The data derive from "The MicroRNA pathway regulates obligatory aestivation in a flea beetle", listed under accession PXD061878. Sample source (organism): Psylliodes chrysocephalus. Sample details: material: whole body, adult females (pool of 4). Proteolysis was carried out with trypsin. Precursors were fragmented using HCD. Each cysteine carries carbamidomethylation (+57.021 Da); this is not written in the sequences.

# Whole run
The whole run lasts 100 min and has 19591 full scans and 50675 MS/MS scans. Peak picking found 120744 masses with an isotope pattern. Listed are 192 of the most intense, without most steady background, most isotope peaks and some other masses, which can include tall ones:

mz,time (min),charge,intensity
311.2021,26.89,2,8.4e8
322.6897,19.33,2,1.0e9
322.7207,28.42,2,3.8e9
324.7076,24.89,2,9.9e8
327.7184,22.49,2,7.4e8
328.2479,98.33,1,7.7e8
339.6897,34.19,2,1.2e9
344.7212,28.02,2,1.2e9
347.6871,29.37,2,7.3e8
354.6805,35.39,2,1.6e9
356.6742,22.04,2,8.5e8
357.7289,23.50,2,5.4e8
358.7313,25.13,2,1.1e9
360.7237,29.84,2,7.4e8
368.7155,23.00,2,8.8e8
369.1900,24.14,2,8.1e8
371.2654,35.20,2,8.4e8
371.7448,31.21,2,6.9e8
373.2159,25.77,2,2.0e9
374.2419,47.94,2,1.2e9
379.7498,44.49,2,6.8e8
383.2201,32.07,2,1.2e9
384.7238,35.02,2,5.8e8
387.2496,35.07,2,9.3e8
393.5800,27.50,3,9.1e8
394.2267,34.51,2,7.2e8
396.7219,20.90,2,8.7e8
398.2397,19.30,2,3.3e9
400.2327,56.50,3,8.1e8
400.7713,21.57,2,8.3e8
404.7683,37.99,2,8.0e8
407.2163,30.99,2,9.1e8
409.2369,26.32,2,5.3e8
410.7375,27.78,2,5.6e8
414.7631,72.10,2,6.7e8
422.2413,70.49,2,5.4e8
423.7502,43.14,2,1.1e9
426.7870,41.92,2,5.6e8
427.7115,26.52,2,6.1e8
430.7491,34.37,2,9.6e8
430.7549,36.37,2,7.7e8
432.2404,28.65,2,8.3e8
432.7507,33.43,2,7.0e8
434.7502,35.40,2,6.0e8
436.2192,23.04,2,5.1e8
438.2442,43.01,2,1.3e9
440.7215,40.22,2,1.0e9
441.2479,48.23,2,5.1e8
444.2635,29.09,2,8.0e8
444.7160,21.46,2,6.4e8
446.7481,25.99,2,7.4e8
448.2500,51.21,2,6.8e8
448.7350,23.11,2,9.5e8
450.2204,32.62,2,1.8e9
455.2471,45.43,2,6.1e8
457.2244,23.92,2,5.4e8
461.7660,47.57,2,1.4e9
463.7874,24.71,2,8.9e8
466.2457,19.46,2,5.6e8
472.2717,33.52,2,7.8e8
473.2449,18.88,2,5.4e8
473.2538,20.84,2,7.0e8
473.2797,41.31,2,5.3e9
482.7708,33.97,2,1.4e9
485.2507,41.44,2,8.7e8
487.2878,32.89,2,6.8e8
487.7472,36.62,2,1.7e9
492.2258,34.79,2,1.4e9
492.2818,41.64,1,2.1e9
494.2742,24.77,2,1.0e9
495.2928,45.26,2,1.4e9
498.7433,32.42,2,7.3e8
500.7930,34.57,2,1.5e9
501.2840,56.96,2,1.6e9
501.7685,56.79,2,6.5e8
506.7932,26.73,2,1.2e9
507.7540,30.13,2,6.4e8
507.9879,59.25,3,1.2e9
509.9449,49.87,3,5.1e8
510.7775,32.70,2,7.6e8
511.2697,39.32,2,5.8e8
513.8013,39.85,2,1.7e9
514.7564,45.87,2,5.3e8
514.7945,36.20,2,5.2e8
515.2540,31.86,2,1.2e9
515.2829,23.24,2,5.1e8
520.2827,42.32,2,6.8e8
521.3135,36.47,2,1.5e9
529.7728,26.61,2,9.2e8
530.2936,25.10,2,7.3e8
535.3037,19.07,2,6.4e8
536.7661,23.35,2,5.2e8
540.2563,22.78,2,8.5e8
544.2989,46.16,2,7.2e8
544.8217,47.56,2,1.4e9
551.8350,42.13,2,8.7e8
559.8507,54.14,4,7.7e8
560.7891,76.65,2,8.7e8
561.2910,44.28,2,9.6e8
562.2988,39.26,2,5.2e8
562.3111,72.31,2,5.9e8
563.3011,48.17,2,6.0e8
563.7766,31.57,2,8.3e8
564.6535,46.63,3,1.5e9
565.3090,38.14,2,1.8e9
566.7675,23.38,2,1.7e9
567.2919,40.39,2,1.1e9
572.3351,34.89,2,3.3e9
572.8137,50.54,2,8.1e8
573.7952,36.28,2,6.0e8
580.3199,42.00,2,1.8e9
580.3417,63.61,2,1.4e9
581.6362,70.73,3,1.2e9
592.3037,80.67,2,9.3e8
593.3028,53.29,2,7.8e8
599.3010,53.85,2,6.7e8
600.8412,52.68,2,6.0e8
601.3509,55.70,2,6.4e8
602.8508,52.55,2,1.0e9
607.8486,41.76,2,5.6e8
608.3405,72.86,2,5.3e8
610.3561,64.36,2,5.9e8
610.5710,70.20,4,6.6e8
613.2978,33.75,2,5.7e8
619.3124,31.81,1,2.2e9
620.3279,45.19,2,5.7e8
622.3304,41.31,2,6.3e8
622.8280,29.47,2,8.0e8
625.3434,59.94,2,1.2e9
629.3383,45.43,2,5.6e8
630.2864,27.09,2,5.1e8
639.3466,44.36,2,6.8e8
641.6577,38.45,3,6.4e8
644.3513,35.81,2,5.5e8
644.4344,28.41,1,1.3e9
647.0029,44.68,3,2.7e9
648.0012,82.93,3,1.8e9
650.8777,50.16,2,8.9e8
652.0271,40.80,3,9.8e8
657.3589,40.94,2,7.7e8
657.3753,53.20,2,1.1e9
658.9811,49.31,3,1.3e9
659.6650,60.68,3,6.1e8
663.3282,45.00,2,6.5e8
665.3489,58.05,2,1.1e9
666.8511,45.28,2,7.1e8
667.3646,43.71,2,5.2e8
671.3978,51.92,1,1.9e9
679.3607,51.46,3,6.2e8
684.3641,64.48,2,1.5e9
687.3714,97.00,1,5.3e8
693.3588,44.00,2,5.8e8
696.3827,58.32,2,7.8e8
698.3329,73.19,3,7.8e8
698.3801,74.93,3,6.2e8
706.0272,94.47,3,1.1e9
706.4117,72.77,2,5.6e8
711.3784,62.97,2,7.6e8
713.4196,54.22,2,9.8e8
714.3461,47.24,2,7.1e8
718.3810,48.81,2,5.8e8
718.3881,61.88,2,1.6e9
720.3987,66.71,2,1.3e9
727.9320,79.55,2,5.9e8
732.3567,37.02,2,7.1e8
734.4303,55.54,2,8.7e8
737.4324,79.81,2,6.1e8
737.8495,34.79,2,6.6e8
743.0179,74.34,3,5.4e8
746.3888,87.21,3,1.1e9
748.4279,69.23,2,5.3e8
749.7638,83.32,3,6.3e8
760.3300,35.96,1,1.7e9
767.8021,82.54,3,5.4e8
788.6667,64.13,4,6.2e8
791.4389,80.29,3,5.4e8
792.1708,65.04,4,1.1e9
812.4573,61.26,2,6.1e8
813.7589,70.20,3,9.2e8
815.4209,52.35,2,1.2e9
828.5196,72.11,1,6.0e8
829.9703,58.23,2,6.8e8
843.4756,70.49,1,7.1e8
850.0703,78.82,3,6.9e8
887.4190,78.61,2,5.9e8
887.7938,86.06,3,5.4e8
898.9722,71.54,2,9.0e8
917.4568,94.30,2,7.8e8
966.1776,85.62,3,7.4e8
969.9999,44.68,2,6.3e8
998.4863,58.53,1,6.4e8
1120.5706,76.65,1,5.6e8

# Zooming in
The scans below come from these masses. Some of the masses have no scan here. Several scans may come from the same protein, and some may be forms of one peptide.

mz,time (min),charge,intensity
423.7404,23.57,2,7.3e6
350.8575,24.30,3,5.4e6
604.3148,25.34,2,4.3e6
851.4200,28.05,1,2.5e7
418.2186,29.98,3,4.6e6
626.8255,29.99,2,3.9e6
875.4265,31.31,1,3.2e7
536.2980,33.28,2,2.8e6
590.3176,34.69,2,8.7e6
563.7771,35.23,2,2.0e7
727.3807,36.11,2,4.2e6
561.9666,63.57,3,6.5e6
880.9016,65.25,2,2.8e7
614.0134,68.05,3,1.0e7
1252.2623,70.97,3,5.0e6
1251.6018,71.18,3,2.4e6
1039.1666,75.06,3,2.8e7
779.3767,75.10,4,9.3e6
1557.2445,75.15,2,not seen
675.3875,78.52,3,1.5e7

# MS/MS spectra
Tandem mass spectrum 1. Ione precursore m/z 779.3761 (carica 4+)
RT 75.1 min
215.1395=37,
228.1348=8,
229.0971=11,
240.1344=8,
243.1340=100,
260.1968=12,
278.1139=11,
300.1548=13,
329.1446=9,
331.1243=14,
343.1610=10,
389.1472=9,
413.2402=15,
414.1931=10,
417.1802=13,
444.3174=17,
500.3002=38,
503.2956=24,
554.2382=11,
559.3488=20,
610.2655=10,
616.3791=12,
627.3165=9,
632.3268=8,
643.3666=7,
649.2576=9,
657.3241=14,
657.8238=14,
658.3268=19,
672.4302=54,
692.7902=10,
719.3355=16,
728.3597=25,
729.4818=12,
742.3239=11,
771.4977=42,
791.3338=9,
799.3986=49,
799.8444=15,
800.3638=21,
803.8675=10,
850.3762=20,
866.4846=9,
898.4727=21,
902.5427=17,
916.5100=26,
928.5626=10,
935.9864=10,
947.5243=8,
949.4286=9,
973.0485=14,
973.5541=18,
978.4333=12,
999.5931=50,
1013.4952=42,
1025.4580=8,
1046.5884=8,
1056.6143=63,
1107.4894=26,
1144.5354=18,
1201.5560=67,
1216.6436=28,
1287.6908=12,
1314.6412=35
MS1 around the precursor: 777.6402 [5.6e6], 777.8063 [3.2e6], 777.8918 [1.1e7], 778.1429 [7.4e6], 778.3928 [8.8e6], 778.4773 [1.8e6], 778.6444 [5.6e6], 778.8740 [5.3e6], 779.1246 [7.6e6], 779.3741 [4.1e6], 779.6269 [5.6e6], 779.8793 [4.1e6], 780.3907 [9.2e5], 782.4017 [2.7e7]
Possible peptides:
- SDQKPYMQEYNVDLNACGPMVLDALIK isolated at M+2 (very likely)
- SDQKPYMQEYNVDLN(deam)ACGPMVLDALIK isolated at M+1 (long shot)
Assignments, taking the likeliest candidate: y2 260.1968, y4 444.3174, y5 559.3488, y6 672.4302, y7 771.4977, y8 902.5427, y9 999.5931, y9++ 500.3002, y10 1056.6143, y11 1216.6436, y12 1287.6908, y25++++ 728.3597, b3 331.1243, b6 719.3355, b7 850.3762, b8 978.4333, b9 1107.4894, b9++ 554.2382, b11++ 692.7902, b12++ 742.3239, b13++ 799.8444, b7-NH3++ 417.1802, b13-NH3++ 791.3338, LDA internal 300.1548, NVD internal 329.1446, DLN internal 343.1610, MQE internal 389.1472, LDAL internal 413.2402, PMVLDA internal 627.3165

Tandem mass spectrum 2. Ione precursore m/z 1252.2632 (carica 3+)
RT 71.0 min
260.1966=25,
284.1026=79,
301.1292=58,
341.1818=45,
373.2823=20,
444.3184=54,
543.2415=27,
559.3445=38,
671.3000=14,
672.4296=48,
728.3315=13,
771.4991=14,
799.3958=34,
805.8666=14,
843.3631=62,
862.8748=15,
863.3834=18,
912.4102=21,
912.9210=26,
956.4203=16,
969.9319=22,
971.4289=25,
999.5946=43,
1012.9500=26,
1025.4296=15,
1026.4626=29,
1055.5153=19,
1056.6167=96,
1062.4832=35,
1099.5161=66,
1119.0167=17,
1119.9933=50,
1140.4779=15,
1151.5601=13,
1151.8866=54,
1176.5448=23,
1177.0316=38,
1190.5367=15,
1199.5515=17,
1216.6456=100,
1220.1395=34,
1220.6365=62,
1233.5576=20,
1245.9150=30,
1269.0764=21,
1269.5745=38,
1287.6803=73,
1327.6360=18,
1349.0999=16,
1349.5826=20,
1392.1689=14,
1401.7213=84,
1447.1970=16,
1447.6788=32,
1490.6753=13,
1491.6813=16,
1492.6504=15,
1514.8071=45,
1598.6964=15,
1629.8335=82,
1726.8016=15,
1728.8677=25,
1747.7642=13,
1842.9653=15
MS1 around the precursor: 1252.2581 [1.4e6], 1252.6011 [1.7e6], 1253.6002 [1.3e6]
Possible peptides:
- WNPDKSDQKPYMQEYNVDLNACGPMVLDALIK isolated at M+2 (near certain)
Assignments: y2 260.1966, y3 373.2823, y4 444.3184, y5 559.3445, y6 672.4296, y7 771.4991, y9 999.5946, y10 1056.6167, y11 1216.6456, y12 1287.6803, y13 1401.7213, y14 1514.8071, y15 1629.8335, y17 1842.9653, y23++ 1327.6360, y30+++ 1151.5601, b2 301.1292, b6 728.3315, b7 843.3631, b8 971.4289, b9 1099.5161, b12 1490.6753, b14 1747.7642, b16++ 1012.9500, b17++ 1062.4832, b18++ 1119.9933, b19++ 1176.5448, b20++ 1233.5576, b21++ 1269.0764, b22++ 1349.0999, y25-NH3++ 1447.1970, b2-NH3 284.1026, precursor-NH3+++ 1245.9150, PDK internal 341.1818, PDKSD internal 543.2415, PDKSDQ internal 671.3000, y30+++ M+1 1151.8866, b21++ M+1 1269.5745, b12 M+1 1491.6813

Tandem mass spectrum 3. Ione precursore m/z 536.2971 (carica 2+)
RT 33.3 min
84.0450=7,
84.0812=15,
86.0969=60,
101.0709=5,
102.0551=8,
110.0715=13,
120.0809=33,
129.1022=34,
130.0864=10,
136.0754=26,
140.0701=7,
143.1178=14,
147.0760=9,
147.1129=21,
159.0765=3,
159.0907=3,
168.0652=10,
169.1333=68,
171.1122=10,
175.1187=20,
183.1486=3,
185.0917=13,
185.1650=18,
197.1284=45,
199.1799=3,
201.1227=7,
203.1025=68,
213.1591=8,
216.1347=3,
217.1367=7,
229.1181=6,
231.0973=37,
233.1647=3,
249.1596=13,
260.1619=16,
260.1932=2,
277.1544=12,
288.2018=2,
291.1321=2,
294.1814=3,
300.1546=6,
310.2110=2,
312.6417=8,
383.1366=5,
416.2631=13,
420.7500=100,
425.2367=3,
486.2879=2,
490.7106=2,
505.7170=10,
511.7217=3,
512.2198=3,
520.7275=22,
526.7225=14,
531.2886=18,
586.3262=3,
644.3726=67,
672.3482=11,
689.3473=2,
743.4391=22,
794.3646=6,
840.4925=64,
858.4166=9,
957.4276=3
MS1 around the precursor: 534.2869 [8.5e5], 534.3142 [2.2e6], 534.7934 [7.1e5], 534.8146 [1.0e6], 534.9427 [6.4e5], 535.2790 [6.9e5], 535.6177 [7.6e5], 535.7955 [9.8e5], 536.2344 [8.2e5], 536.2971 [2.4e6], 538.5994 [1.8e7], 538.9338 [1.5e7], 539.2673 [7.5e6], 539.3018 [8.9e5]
Possible peptides:
- TEPVLDQLR isolated at M+1 (near certain)
Assignments: y1 175.1187, y2 288.2018, y3 416.2631, y4 531.2886, y5 644.3726, y6 743.4391, y7 840.4925, y7++ 420.7500, b2 231.0973, a2 203.1025, a3 300.1546, PV-CO internal 169.1333, VL-CO internal 185.1650, PV internal 197.1284, LD-CO internal 201.1227, VL internal 213.1591, LD internal 229.1181, PVL internal 310.2110, PVLD internal 425.2367, imm. E-H2O 84.0450, imm. L/I 86.0969, imm. Q 101.0709, imm. E 102.0551

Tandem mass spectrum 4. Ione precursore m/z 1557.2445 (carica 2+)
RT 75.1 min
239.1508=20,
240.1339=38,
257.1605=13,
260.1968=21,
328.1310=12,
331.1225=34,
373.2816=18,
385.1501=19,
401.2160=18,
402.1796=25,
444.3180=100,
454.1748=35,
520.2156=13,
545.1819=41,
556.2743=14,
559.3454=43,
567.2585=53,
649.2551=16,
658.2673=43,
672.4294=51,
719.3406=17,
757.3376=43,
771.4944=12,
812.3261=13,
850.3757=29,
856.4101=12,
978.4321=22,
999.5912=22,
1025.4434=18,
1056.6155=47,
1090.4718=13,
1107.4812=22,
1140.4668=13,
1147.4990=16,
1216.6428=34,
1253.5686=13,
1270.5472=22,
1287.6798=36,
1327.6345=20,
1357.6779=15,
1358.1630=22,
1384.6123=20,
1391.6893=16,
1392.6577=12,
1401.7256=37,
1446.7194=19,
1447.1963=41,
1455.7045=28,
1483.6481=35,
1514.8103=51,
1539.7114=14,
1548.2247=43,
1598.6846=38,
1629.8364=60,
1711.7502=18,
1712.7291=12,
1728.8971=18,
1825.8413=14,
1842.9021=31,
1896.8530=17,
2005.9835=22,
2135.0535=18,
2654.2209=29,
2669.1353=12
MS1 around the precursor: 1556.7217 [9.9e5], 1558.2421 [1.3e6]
Possible peptides:
- SDQKPYMQEYNVDLNACGPMVLDALIK isolated at M+1 (near certain)
Assignments: y2 260.1968, y3 373.2816, y4 444.3180, y5 559.3454, y6 672.4294, y7 771.4944, y9 999.5912, y10 1056.6155, y11 1216.6428, y12 1287.6798, y13 1401.7256, y14 1514.8103, y15 1629.8364, y16 1728.8971, y18 2005.9835, y19 2135.0535, y23 2654.2209, y23++ 1327.6345, y24++ 1391.6893, y25++ 1455.7045, b3 331.1225, b5 556.2743, b6 719.3406, b7 850.3757, b8 978.4321, b9 1107.4812, b10 1270.5472, b12 1483.6481, b13 1598.6846, b14 1711.7502, b16 1896.8530, b23 2669.1353, y25-H2O++ 1446.7194, y25-NH3++ 1447.1963, precursor-NH3++ 1548.2247, QK internal 257.1605, PYMQEY internal 812.3261

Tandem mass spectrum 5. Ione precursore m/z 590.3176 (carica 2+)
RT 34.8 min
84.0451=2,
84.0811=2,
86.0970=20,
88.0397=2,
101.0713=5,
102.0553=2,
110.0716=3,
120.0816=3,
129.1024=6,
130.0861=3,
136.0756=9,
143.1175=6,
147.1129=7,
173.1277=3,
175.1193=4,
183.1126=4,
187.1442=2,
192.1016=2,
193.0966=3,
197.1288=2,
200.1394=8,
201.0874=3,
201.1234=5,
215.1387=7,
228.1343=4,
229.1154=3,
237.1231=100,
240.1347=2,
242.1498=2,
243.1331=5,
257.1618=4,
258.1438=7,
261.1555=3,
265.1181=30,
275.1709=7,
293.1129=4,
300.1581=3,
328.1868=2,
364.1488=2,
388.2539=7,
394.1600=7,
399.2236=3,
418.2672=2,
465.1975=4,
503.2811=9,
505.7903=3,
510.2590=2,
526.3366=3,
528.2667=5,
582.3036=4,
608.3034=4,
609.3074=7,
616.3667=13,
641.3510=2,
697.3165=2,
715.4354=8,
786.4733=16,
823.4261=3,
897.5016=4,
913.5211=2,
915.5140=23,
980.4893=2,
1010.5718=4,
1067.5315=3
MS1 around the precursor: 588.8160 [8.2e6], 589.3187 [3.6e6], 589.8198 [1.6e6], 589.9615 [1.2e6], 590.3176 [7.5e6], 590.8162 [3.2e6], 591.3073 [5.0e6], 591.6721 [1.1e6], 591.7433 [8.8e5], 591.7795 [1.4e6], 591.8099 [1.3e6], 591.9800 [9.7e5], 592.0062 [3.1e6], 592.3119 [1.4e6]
Possible peptides:
- TYEAVIDIQK (near certain)
Assignments: y1 147.1129, y2 275.1709, y3 388.2539, y4 503.2811, y5 616.3667, y6 715.4354, y7 786.4733, y8 915.5140, b2 265.1181, b3 394.1600, b4 465.1975, y1-H2O 129.1024, y1-NH3 130.0861, y2-H2O 257.1618, y2-NH3 258.1438, y8-H2O 897.5016, a2 237.1231, EA internal 201.0874, IQ internal 242.1498, YE internal 293.1129, VID internal 328.1868, YEA internal 364.1488, AVID internal 399.2236, imm. E-H2O 84.0451, imm. K-NH3 84.0811, imm. L/I 86.0970, imm. D 88.0397, imm. Q 101.0713, imm. E 102.0553, imm. Y 136.0756

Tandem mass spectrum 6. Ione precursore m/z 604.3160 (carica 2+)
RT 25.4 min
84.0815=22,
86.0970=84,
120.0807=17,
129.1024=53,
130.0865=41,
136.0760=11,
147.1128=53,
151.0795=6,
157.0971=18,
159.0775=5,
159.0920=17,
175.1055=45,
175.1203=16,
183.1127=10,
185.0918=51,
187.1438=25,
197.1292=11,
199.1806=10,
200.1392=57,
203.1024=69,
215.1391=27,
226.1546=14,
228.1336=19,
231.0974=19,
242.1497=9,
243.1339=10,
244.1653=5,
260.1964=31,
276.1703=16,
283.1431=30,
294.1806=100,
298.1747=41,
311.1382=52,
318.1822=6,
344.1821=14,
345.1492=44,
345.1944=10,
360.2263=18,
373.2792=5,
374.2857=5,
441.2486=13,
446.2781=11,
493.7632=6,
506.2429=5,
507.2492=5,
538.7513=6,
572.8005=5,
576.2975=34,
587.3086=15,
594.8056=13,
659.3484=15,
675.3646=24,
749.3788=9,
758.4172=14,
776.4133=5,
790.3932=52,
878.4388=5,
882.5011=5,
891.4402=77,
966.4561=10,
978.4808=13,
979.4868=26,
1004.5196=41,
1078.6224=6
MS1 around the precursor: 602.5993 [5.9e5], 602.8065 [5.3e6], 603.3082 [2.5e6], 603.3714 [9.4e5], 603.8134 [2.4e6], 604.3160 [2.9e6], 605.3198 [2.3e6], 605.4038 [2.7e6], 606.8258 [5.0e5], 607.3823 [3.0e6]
Possible peptides:
- TTLTDVSENVK isolated at M+1 (near certain)
Assignments: y1 147.1128, y3 360.2263, y5 576.2975, y6 675.3646, y7 790.3932, y8 891.4402, y9 1004.5196, b2 203.1024, y1-H2O 129.1024, y1-NH3 130.0865, y9-H2O++ 493.7632, b2-H2O 185.0918, b3-H2O 298.1747, a2 175.1055, precursor-H2O++ 594.8056, TL-CO internal 187.1438, TL-H2O internal 197.1292, TL internal 215.1391, imm. K-NH3 84.0815, imm. L/I 86.0970

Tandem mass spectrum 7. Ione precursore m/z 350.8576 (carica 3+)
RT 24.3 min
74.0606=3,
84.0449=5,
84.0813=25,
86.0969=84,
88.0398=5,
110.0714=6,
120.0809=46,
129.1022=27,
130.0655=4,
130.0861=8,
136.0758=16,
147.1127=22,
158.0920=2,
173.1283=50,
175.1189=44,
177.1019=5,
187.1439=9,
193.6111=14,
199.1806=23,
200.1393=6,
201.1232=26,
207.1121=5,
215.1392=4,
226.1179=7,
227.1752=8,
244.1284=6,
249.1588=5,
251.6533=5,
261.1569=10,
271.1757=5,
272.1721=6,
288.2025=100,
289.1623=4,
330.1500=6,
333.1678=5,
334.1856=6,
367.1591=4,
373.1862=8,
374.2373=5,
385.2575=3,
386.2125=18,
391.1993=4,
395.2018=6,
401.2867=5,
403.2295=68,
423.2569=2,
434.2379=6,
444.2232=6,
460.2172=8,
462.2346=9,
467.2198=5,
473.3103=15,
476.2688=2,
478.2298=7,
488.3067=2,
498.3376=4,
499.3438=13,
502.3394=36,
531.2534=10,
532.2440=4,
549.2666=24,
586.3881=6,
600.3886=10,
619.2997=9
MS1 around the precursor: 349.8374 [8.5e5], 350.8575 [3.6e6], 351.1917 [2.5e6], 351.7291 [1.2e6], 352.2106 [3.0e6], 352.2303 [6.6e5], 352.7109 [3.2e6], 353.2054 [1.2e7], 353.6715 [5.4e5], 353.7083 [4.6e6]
Possible peptides:
- DKFSAVDIR (near certain)
Assignments: y1 175.1189, y2 288.2025, y3 403.2295, y4++ 251.6533, b2 244.1284, b3 391.1993, b4 478.2298, b5 549.2666, y1-NH3 158.0920, y2-NH3 271.1757, b2-H2O 226.1179, b3-H2O 373.1862, b4-H2O 460.2172, b5-H2O 531.2534, b5-NH3 532.2440, a1 88.0398, KFSA internal 434.2379, imm. K-NH3 84.0813, imm. L/I 86.0969, imm. F 120.0809

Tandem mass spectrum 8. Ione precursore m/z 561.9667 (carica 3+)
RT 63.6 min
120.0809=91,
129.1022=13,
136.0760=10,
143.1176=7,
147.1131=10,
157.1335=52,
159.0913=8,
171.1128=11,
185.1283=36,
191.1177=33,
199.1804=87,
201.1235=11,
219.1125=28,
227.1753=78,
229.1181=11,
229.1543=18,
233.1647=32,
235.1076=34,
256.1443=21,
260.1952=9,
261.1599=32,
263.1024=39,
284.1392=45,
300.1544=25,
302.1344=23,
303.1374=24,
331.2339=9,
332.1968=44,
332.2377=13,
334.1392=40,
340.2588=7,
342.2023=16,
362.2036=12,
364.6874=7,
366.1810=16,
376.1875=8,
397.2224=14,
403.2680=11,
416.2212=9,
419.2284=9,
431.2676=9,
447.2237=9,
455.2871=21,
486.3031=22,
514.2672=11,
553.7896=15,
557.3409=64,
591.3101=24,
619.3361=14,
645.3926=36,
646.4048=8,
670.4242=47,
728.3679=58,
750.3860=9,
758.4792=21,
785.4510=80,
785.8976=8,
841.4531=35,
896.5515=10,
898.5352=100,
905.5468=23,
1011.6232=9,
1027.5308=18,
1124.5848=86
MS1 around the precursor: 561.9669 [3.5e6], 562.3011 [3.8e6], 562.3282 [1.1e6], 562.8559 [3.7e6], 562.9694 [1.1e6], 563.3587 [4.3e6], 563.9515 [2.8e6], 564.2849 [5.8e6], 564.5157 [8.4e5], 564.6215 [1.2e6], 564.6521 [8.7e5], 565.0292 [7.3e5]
Possible peptides:
- IADFLPWIHTTVRD (near certain)
Assignments: y5 591.3101, y6 728.3679, y6++ 364.6874, y7 841.4531, y8 1027.5308, y8++ 514.2672, y9 1124.5848, y10++ 619.3361, y12++ 750.3860, y13++ 785.8976, b2 185.1283, b3 300.1544, b4 447.2237, y9-H2O++ 553.7896, a2 157.1335, a4 419.2284, ADF internal 334.1392, DFL internal 376.1875, LPW internal 397.2224, imm. F 120.0809, imm. W 159.0913

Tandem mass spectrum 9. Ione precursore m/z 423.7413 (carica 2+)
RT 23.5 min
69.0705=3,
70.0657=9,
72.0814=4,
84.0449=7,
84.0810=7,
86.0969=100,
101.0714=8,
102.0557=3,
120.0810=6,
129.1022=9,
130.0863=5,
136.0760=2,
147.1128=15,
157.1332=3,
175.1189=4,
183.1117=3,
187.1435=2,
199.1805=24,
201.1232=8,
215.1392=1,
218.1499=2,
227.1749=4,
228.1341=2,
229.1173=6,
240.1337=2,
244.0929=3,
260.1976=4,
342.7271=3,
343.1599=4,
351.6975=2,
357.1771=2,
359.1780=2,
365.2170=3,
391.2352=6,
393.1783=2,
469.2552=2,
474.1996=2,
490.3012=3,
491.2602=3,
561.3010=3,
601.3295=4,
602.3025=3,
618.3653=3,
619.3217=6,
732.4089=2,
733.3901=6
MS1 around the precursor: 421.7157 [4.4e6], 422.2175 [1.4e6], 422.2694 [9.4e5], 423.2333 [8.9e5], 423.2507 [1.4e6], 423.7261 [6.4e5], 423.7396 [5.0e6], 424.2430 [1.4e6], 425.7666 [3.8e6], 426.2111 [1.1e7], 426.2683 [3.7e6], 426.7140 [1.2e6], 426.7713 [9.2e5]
Possible peptides:
- IDQVMIK (near certain)
Assignments: y1 147.1128, y2 260.1976, y3 391.2352, y4 490.3012, y5 618.3653, y6 733.3901, b2 229.1173, b3 357.1771, y1-H2O 129.1022, y1-NH3 130.0863, y5-NH3 601.3295, a2 201.1232, QV internal 228.1341, DQ internal 244.0929, DQV internal 343.1599, DQVM internal 474.1996, imm. V 72.0814, imm. Q-NH3 84.0449, imm. K-NH3 84.0810, imm. L/I 86.0969, imm. Q 101.0714

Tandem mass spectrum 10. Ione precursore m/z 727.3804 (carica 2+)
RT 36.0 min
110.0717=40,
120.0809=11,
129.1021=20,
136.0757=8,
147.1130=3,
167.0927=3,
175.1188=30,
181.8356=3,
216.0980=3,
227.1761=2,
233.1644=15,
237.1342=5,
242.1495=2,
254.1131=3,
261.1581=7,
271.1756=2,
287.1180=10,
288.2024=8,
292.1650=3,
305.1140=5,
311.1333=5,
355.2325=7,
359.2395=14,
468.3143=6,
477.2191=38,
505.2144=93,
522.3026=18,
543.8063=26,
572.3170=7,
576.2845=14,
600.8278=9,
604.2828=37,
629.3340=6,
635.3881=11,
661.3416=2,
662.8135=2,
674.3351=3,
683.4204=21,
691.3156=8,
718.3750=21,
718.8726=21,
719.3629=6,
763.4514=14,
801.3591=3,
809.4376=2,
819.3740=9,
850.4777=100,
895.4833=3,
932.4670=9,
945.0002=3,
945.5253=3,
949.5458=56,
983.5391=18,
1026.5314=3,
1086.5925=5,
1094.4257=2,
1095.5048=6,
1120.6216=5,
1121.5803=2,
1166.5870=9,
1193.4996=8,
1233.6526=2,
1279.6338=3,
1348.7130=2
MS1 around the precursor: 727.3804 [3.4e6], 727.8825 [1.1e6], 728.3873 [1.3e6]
Possible peptides:
- VN(-nh3)GGGHVSQIYAIR (likely)
Assignments: y1 175.1188, y2 288.2024, y3 359.2395, y4 522.3026, y5 635.3881, y6 763.4514, y7 850.4777, y8 949.5458, y9++ 543.8063, y10++ 572.3170, y11++ 600.8278, y12++ 629.3340, b3 254.1131, b4 311.1333, b6 505.2144, b7 604.2828, b8 691.3156, b9 819.3740, b13 1279.6338, y2-NH3 271.1756, b9-H2O 801.3591, a6 477.2191, a7 576.2845, precursor-H2O++ 718.3750, precursor-NH3++ 718.8726, SQ internal 216.0980, HV internal 237.1342, QI internal 242.1495, imm. H 110.0717, imm. Y 136.0757

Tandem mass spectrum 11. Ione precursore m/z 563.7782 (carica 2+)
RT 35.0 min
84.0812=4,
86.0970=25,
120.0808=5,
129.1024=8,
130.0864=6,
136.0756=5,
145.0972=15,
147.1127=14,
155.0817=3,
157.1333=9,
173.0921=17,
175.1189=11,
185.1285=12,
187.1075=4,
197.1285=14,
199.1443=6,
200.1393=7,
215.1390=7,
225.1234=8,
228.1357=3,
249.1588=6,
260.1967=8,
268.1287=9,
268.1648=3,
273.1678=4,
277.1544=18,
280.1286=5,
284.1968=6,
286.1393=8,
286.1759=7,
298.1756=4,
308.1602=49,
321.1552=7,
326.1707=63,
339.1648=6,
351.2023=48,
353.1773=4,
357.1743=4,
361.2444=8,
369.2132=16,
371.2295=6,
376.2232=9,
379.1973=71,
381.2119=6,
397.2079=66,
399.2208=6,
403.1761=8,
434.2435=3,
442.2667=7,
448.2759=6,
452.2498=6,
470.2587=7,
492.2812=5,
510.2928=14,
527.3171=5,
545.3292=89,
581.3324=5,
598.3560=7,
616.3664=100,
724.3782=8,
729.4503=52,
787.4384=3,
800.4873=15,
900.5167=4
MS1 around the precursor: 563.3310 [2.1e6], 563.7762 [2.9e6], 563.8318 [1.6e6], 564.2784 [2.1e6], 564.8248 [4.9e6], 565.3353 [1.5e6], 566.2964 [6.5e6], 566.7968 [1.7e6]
Possible peptides:
- MRDPFSAFR (toss-up)
Assignments: y1 175.1189, y6 724.3782, b3 403.1761, imm. F 120.0808

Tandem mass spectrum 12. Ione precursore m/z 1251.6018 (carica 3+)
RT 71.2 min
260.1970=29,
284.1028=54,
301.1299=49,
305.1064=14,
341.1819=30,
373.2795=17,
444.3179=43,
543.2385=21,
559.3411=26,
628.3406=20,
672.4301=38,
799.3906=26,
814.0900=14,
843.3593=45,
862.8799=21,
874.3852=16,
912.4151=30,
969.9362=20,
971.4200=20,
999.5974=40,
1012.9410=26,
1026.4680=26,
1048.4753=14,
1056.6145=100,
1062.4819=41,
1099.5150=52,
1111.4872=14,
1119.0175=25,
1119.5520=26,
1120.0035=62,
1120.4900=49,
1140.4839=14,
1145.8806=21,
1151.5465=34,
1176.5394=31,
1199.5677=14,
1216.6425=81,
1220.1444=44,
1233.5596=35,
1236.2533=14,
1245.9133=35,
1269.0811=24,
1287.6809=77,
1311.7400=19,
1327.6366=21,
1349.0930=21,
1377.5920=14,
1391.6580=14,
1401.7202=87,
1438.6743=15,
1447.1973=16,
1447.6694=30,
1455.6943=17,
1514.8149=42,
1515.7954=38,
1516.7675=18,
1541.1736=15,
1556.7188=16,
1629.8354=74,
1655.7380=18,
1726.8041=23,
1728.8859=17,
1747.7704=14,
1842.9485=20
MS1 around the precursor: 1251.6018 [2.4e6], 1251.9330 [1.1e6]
Possible peptides:
- WNPDKSDQKPYMQEYNVDLNACGPMVLDALIK (near certain)
Assignments: y2 260.1970, y3 373.2795, y4 444.3179, y5 559.3411, y6 672.4301, y9 999.5974, y10 1056.6145, y11 1216.6425, y12 1287.6809, y13 1401.7202, y14 1514.8149, y15 1629.8354, y16 1728.8859, y17 1842.9485, y23++ 1327.6366, y24++ 1391.6580, y25++ 1455.6943, y27++ 1556.7188, y30++ 1726.8041, b2 301.1299, b7 843.3593, b8 971.4200, b9 1099.5150, b14 1747.7704, b14++ 874.3852, b16++ 1012.9410, b17++ 1062.4819, b18++ 1120.0035, b19++ 1176.5394, b20++ 1233.5596, b21++ 1269.0811, b22++ 1349.0930, b23++ 1377.5920, b26++ 1541.1736, y25-NH3++ 1447.1973, b2-NH3 284.1028, b18-NH3++ 1111.4872, precursor-NH3+++ 1245.9133, PDK internal 341.1819, PDKSD internal 543.2385

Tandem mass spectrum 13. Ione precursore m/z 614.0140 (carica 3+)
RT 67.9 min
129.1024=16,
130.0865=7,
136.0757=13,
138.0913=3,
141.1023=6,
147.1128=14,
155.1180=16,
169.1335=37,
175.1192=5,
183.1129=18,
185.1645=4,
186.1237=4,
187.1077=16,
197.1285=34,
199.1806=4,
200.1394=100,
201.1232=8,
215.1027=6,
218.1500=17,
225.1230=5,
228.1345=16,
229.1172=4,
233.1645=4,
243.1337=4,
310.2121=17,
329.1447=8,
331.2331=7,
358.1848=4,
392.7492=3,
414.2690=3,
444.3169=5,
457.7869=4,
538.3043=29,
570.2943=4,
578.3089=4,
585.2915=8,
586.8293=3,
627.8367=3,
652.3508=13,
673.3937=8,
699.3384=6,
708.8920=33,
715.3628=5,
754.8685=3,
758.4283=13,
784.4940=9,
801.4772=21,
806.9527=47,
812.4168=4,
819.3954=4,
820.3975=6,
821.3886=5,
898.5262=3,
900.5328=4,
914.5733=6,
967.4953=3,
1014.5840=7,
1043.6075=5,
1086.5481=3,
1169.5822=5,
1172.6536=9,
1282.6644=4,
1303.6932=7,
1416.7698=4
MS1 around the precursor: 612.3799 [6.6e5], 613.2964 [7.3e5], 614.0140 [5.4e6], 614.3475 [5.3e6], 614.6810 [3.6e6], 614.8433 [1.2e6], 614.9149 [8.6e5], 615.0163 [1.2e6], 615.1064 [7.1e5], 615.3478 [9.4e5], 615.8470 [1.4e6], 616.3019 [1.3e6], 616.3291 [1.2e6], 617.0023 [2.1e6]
Possible peptides:
- NLPVIMEELKNDIIAK (near certain)
Assignments: y1 147.1128, y2 218.1500, y3 331.2331, y4 444.3169, y6 673.3937, y7 801.4772, y8 914.5733, y8++ 457.7869, y9 1043.6075, y10 1172.6536, y10++ 586.8293, y11 1303.6932, y11++ 652.3508, y12 1416.7698, y12++ 708.8920, y13++ 758.4283, y14++ 806.9527, y14+++ 538.3043, b2 228.1345, y1-H2O 129.1024, y1-NH3 130.0865, y2-NH3 201.1232, a2 200.1394, PV-CO internal 169.1335, PV internal 197.1285, EL-H2O internal 225.1230, DI internal 229.1172, EL internal 243.1337, LPV internal 310.2121, PVIME internal 570.2943, PVIMEE internal 699.3384

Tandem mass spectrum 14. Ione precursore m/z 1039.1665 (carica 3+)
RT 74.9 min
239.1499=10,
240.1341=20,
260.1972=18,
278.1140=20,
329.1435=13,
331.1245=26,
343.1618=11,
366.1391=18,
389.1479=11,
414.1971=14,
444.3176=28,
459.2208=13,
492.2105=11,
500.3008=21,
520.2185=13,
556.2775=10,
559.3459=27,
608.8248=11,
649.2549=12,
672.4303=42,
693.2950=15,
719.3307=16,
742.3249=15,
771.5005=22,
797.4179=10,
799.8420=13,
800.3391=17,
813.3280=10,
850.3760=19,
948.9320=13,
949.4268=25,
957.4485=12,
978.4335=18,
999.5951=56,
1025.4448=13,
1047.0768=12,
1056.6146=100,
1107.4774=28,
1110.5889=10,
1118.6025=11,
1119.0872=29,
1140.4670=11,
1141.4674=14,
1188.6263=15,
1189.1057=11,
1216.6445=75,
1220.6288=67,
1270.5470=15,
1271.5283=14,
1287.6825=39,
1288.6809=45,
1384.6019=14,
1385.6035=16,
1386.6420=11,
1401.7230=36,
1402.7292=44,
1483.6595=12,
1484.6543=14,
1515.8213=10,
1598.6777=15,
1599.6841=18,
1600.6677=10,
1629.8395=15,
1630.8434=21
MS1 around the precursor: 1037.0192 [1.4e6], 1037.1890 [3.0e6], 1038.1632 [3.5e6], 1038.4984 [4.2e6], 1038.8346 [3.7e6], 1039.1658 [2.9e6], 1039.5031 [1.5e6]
Possible peptides:
- SDQKPYMQEYNVDLNACGPMVLDALIK isolated at M+3 (near certain)
Assignments: y2 260.1972, y4 444.3176, y5 559.3459, y6 672.4303, y7 771.5005, y9 999.5951, y9++ 500.3008, y10 1056.6146, y11 1216.6445, y11++ 608.8248, y12 1287.6825, y13 1401.7230, y15 1629.8395, b3 331.1245, b4 459.2208, b5 556.2775, b6 719.3307, b7 850.3760, b8 978.4335, b9 1107.4774, b10 1270.5470, b11 1384.6019, b12 1483.6595, b12++ 742.3249, b13 1598.6777, b13++ 799.8420, b16++ 948.9320, YN internal 278.1140, NVD internal 329.1435, DLN internal 343.1618, MQE internal 389.1479, DLNA internal 414.1971, YNVD internal 492.2105, b13++ M+1 800.3391, b16++ M+1 949.4268, y12 M+1 1288.6809, b11 M+1 1385.6035, y13 M+1 1402.7292, b12 M+1 1484.6543, b13 M+1 1599.6841, y15 M+1 1630.8434

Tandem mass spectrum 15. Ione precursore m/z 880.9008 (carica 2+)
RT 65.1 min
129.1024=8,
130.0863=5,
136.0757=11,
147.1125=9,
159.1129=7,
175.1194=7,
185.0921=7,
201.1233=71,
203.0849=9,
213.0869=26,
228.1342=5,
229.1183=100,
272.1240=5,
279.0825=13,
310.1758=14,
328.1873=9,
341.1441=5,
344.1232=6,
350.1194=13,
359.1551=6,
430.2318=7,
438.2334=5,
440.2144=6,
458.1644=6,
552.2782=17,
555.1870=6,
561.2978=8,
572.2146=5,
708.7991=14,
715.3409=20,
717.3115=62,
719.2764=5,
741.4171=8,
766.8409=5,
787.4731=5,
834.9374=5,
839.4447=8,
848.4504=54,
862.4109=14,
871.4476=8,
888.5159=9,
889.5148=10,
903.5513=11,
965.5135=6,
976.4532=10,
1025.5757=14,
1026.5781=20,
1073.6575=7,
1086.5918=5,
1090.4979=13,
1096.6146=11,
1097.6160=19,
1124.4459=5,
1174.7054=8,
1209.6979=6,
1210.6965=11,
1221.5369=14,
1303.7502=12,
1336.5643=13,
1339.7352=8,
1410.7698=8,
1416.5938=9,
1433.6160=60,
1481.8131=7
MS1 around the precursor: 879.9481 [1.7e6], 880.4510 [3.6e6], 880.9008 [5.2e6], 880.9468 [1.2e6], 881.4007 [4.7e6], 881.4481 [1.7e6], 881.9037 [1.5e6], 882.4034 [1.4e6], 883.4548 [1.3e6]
Possible peptides:
- DLVPDMNNFYNQYK (near certain)
Assignments: y1 147.1125, y2 310.1758, y3 438.2334, y4 552.2782, y5 715.3409, y6 862.4109, y7 976.4532, y8 1090.4979, y9 1221.5369, y10 1336.5643, y11 1433.6160, y11++ 717.3115, y12++ 766.8409, b2 229.1183, b3 328.1873, y1-H2O 129.1024, y1-NH3 130.0863, y11-NH3 1416.5938, y11-NH3++ 708.7991, a2 201.1233, PD-CO internal 185.0921, PD internal 213.0869, PDMNN internal 572.2146, imm. Y 136.0757

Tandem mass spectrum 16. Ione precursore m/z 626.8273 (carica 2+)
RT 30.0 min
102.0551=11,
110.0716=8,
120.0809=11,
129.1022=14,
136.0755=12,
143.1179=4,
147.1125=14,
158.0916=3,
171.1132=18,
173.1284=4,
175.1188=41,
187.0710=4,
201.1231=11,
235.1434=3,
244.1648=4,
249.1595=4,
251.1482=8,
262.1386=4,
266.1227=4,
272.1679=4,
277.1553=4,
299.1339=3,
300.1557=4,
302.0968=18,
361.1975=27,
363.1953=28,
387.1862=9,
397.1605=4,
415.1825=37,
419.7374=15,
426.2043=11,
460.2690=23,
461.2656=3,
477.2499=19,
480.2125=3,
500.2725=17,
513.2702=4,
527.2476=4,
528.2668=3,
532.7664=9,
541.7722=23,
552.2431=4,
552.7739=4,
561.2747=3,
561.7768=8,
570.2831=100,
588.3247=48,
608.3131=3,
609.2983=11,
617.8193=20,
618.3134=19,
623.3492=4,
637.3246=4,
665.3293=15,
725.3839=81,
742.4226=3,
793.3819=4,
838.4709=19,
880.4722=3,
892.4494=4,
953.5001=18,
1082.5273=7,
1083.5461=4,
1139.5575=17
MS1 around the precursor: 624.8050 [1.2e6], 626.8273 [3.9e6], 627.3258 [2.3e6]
Possible peptides:
- IGEDIHQVWR (near certain)
Assignments: y1 175.1188, y2 361.1975, y3 460.2690, y4 588.3247, y5 725.3839, y5++ 363.1953, y6 838.4709, y6++ 419.7374, y7 953.5001, y7++ 477.2499, y8 1082.5273, y8++ 541.7722, y9 1139.5575, y9++ 570.2831, b2 171.1132, b3 300.1557, b4 415.1825, b5 528.2668, b6 665.3293, b7 793.3819, b8 892.4494, y1-NH3 158.0916, y8-H2O++ 532.7664, y9-H2O++ 561.2747, a2 143.1179, a4 387.1862, a5 500.2725, precursor-H2O++ 617.8193, precursor-NH3++ 618.3134, GE internal 187.0710, IH internal 251.1482, HQ internal 266.1227, GED internal 302.0968, imm. E 102.0551, imm. H 110.0716

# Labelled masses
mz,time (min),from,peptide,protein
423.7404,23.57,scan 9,IDQVMIK,Uncharacterized protein (A0A9P0G809)
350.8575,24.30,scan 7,DKFSAVDIR,Small ribosomal subunit protein uS9 (A0A9P0G587)
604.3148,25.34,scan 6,TTLTDVSENVK isolated at M+1,Uncharacterized protein (A0A9P0G809)
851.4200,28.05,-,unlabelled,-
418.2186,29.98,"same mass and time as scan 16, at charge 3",IGEDIHQVWR,Uncharacterized protein (A0A9P0G809)
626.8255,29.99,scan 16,IGEDIHQVWR,Uncharacterized protein (A0A9P0G809)
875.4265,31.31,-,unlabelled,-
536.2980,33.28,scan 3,TEPVLDQLR isolated at M+1,Uncharacterized protein (A0A9P0G809)
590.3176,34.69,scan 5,TYEAVIDIQK,Uncharacterized protein (A0A9P0G809)
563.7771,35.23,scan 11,MRDPFSAFR (only a guess),"Succinate dehydrogenase [ubiquinone] iron-sulfur subunit, mitochondrial (A0A9P0CM05), if the peptide is right"
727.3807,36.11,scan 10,VN(-nh3)GGGHVSQIYAIR (uncertain),"Small ribosomal subunit protein uS9 (A0A9P0G587), if the peptide is right"
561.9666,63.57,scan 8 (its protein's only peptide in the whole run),IADFLPWIHTTVRD,CLIP domain-containing serine protease (A0A9P0CWK1) (rests on one peptide)
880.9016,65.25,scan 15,DLVPDMNNFYNQYK,"Succinate dehydrogenase [ubiquinone] iron-sulfur subunit, mitochondrial (A0A9P0CM05)"
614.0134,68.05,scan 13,NLPVIMEELKNDIIAK,Uncharacterized protein (A0A9P0G809)
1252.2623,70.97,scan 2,WNPDKSDQKPYMQEYNVDLNACGPMVLDALIK isolated at M+2,"Succinate dehydrogenase [ubiquinone] iron-sulfur subunit, mitochondrial (A0A9P0CM05)"
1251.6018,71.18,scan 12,WNPDKSDQKPYMQEYNVDLNACGPMVLDALIK,"Succinate dehydrogenase [ubiquinone] iron-sulfur subunit, mitochondrial (A0A9P0CM05)"
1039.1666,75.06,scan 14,SDQKPYMQEYNVDLNACGPMVLDALIK isolated at M+3,"Succinate dehydrogenase [ubiquinone] iron-sulfur subunit, mitochondrial (A0A9P0CM05)"
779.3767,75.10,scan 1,SDQKPYMQEYNVDLNACGPMVLDALIK isolated at M+2,"Succinate dehydrogenase [ubiquinone] iron-sulfur subunit, mitochondrial (A0A9P0CM05)"
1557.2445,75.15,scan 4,SDQKPYMQEYNVDLNACGPMVLDALIK isolated at M+1,"Succinate dehydrogenase [ubiquinone] iron-sulfur subunit, mitochondrial (A0A9P0CM05)"
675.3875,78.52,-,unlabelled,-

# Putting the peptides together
- Scans 1, 2, 4, 12, 14 and 15: 3 peptides of Succinate dehydrogenase [ubiquinone] iron-sulfur subunit, mitochondrial (PSYICH_LOCUS3738, A0A9P0CM05). These scans cover residues 49-80 and 139-152 of its 286 residues. Scan 11 may belong here too.
- Scans 3, 5, 6, 9, 13 and 16: 6 peptides of Uncharacterized protein (PSYICH_LOCUS1471, A0A9P0G809). These scans cover residues 108-133, 475-494, 535-541 and 605-614 of its 727 residues.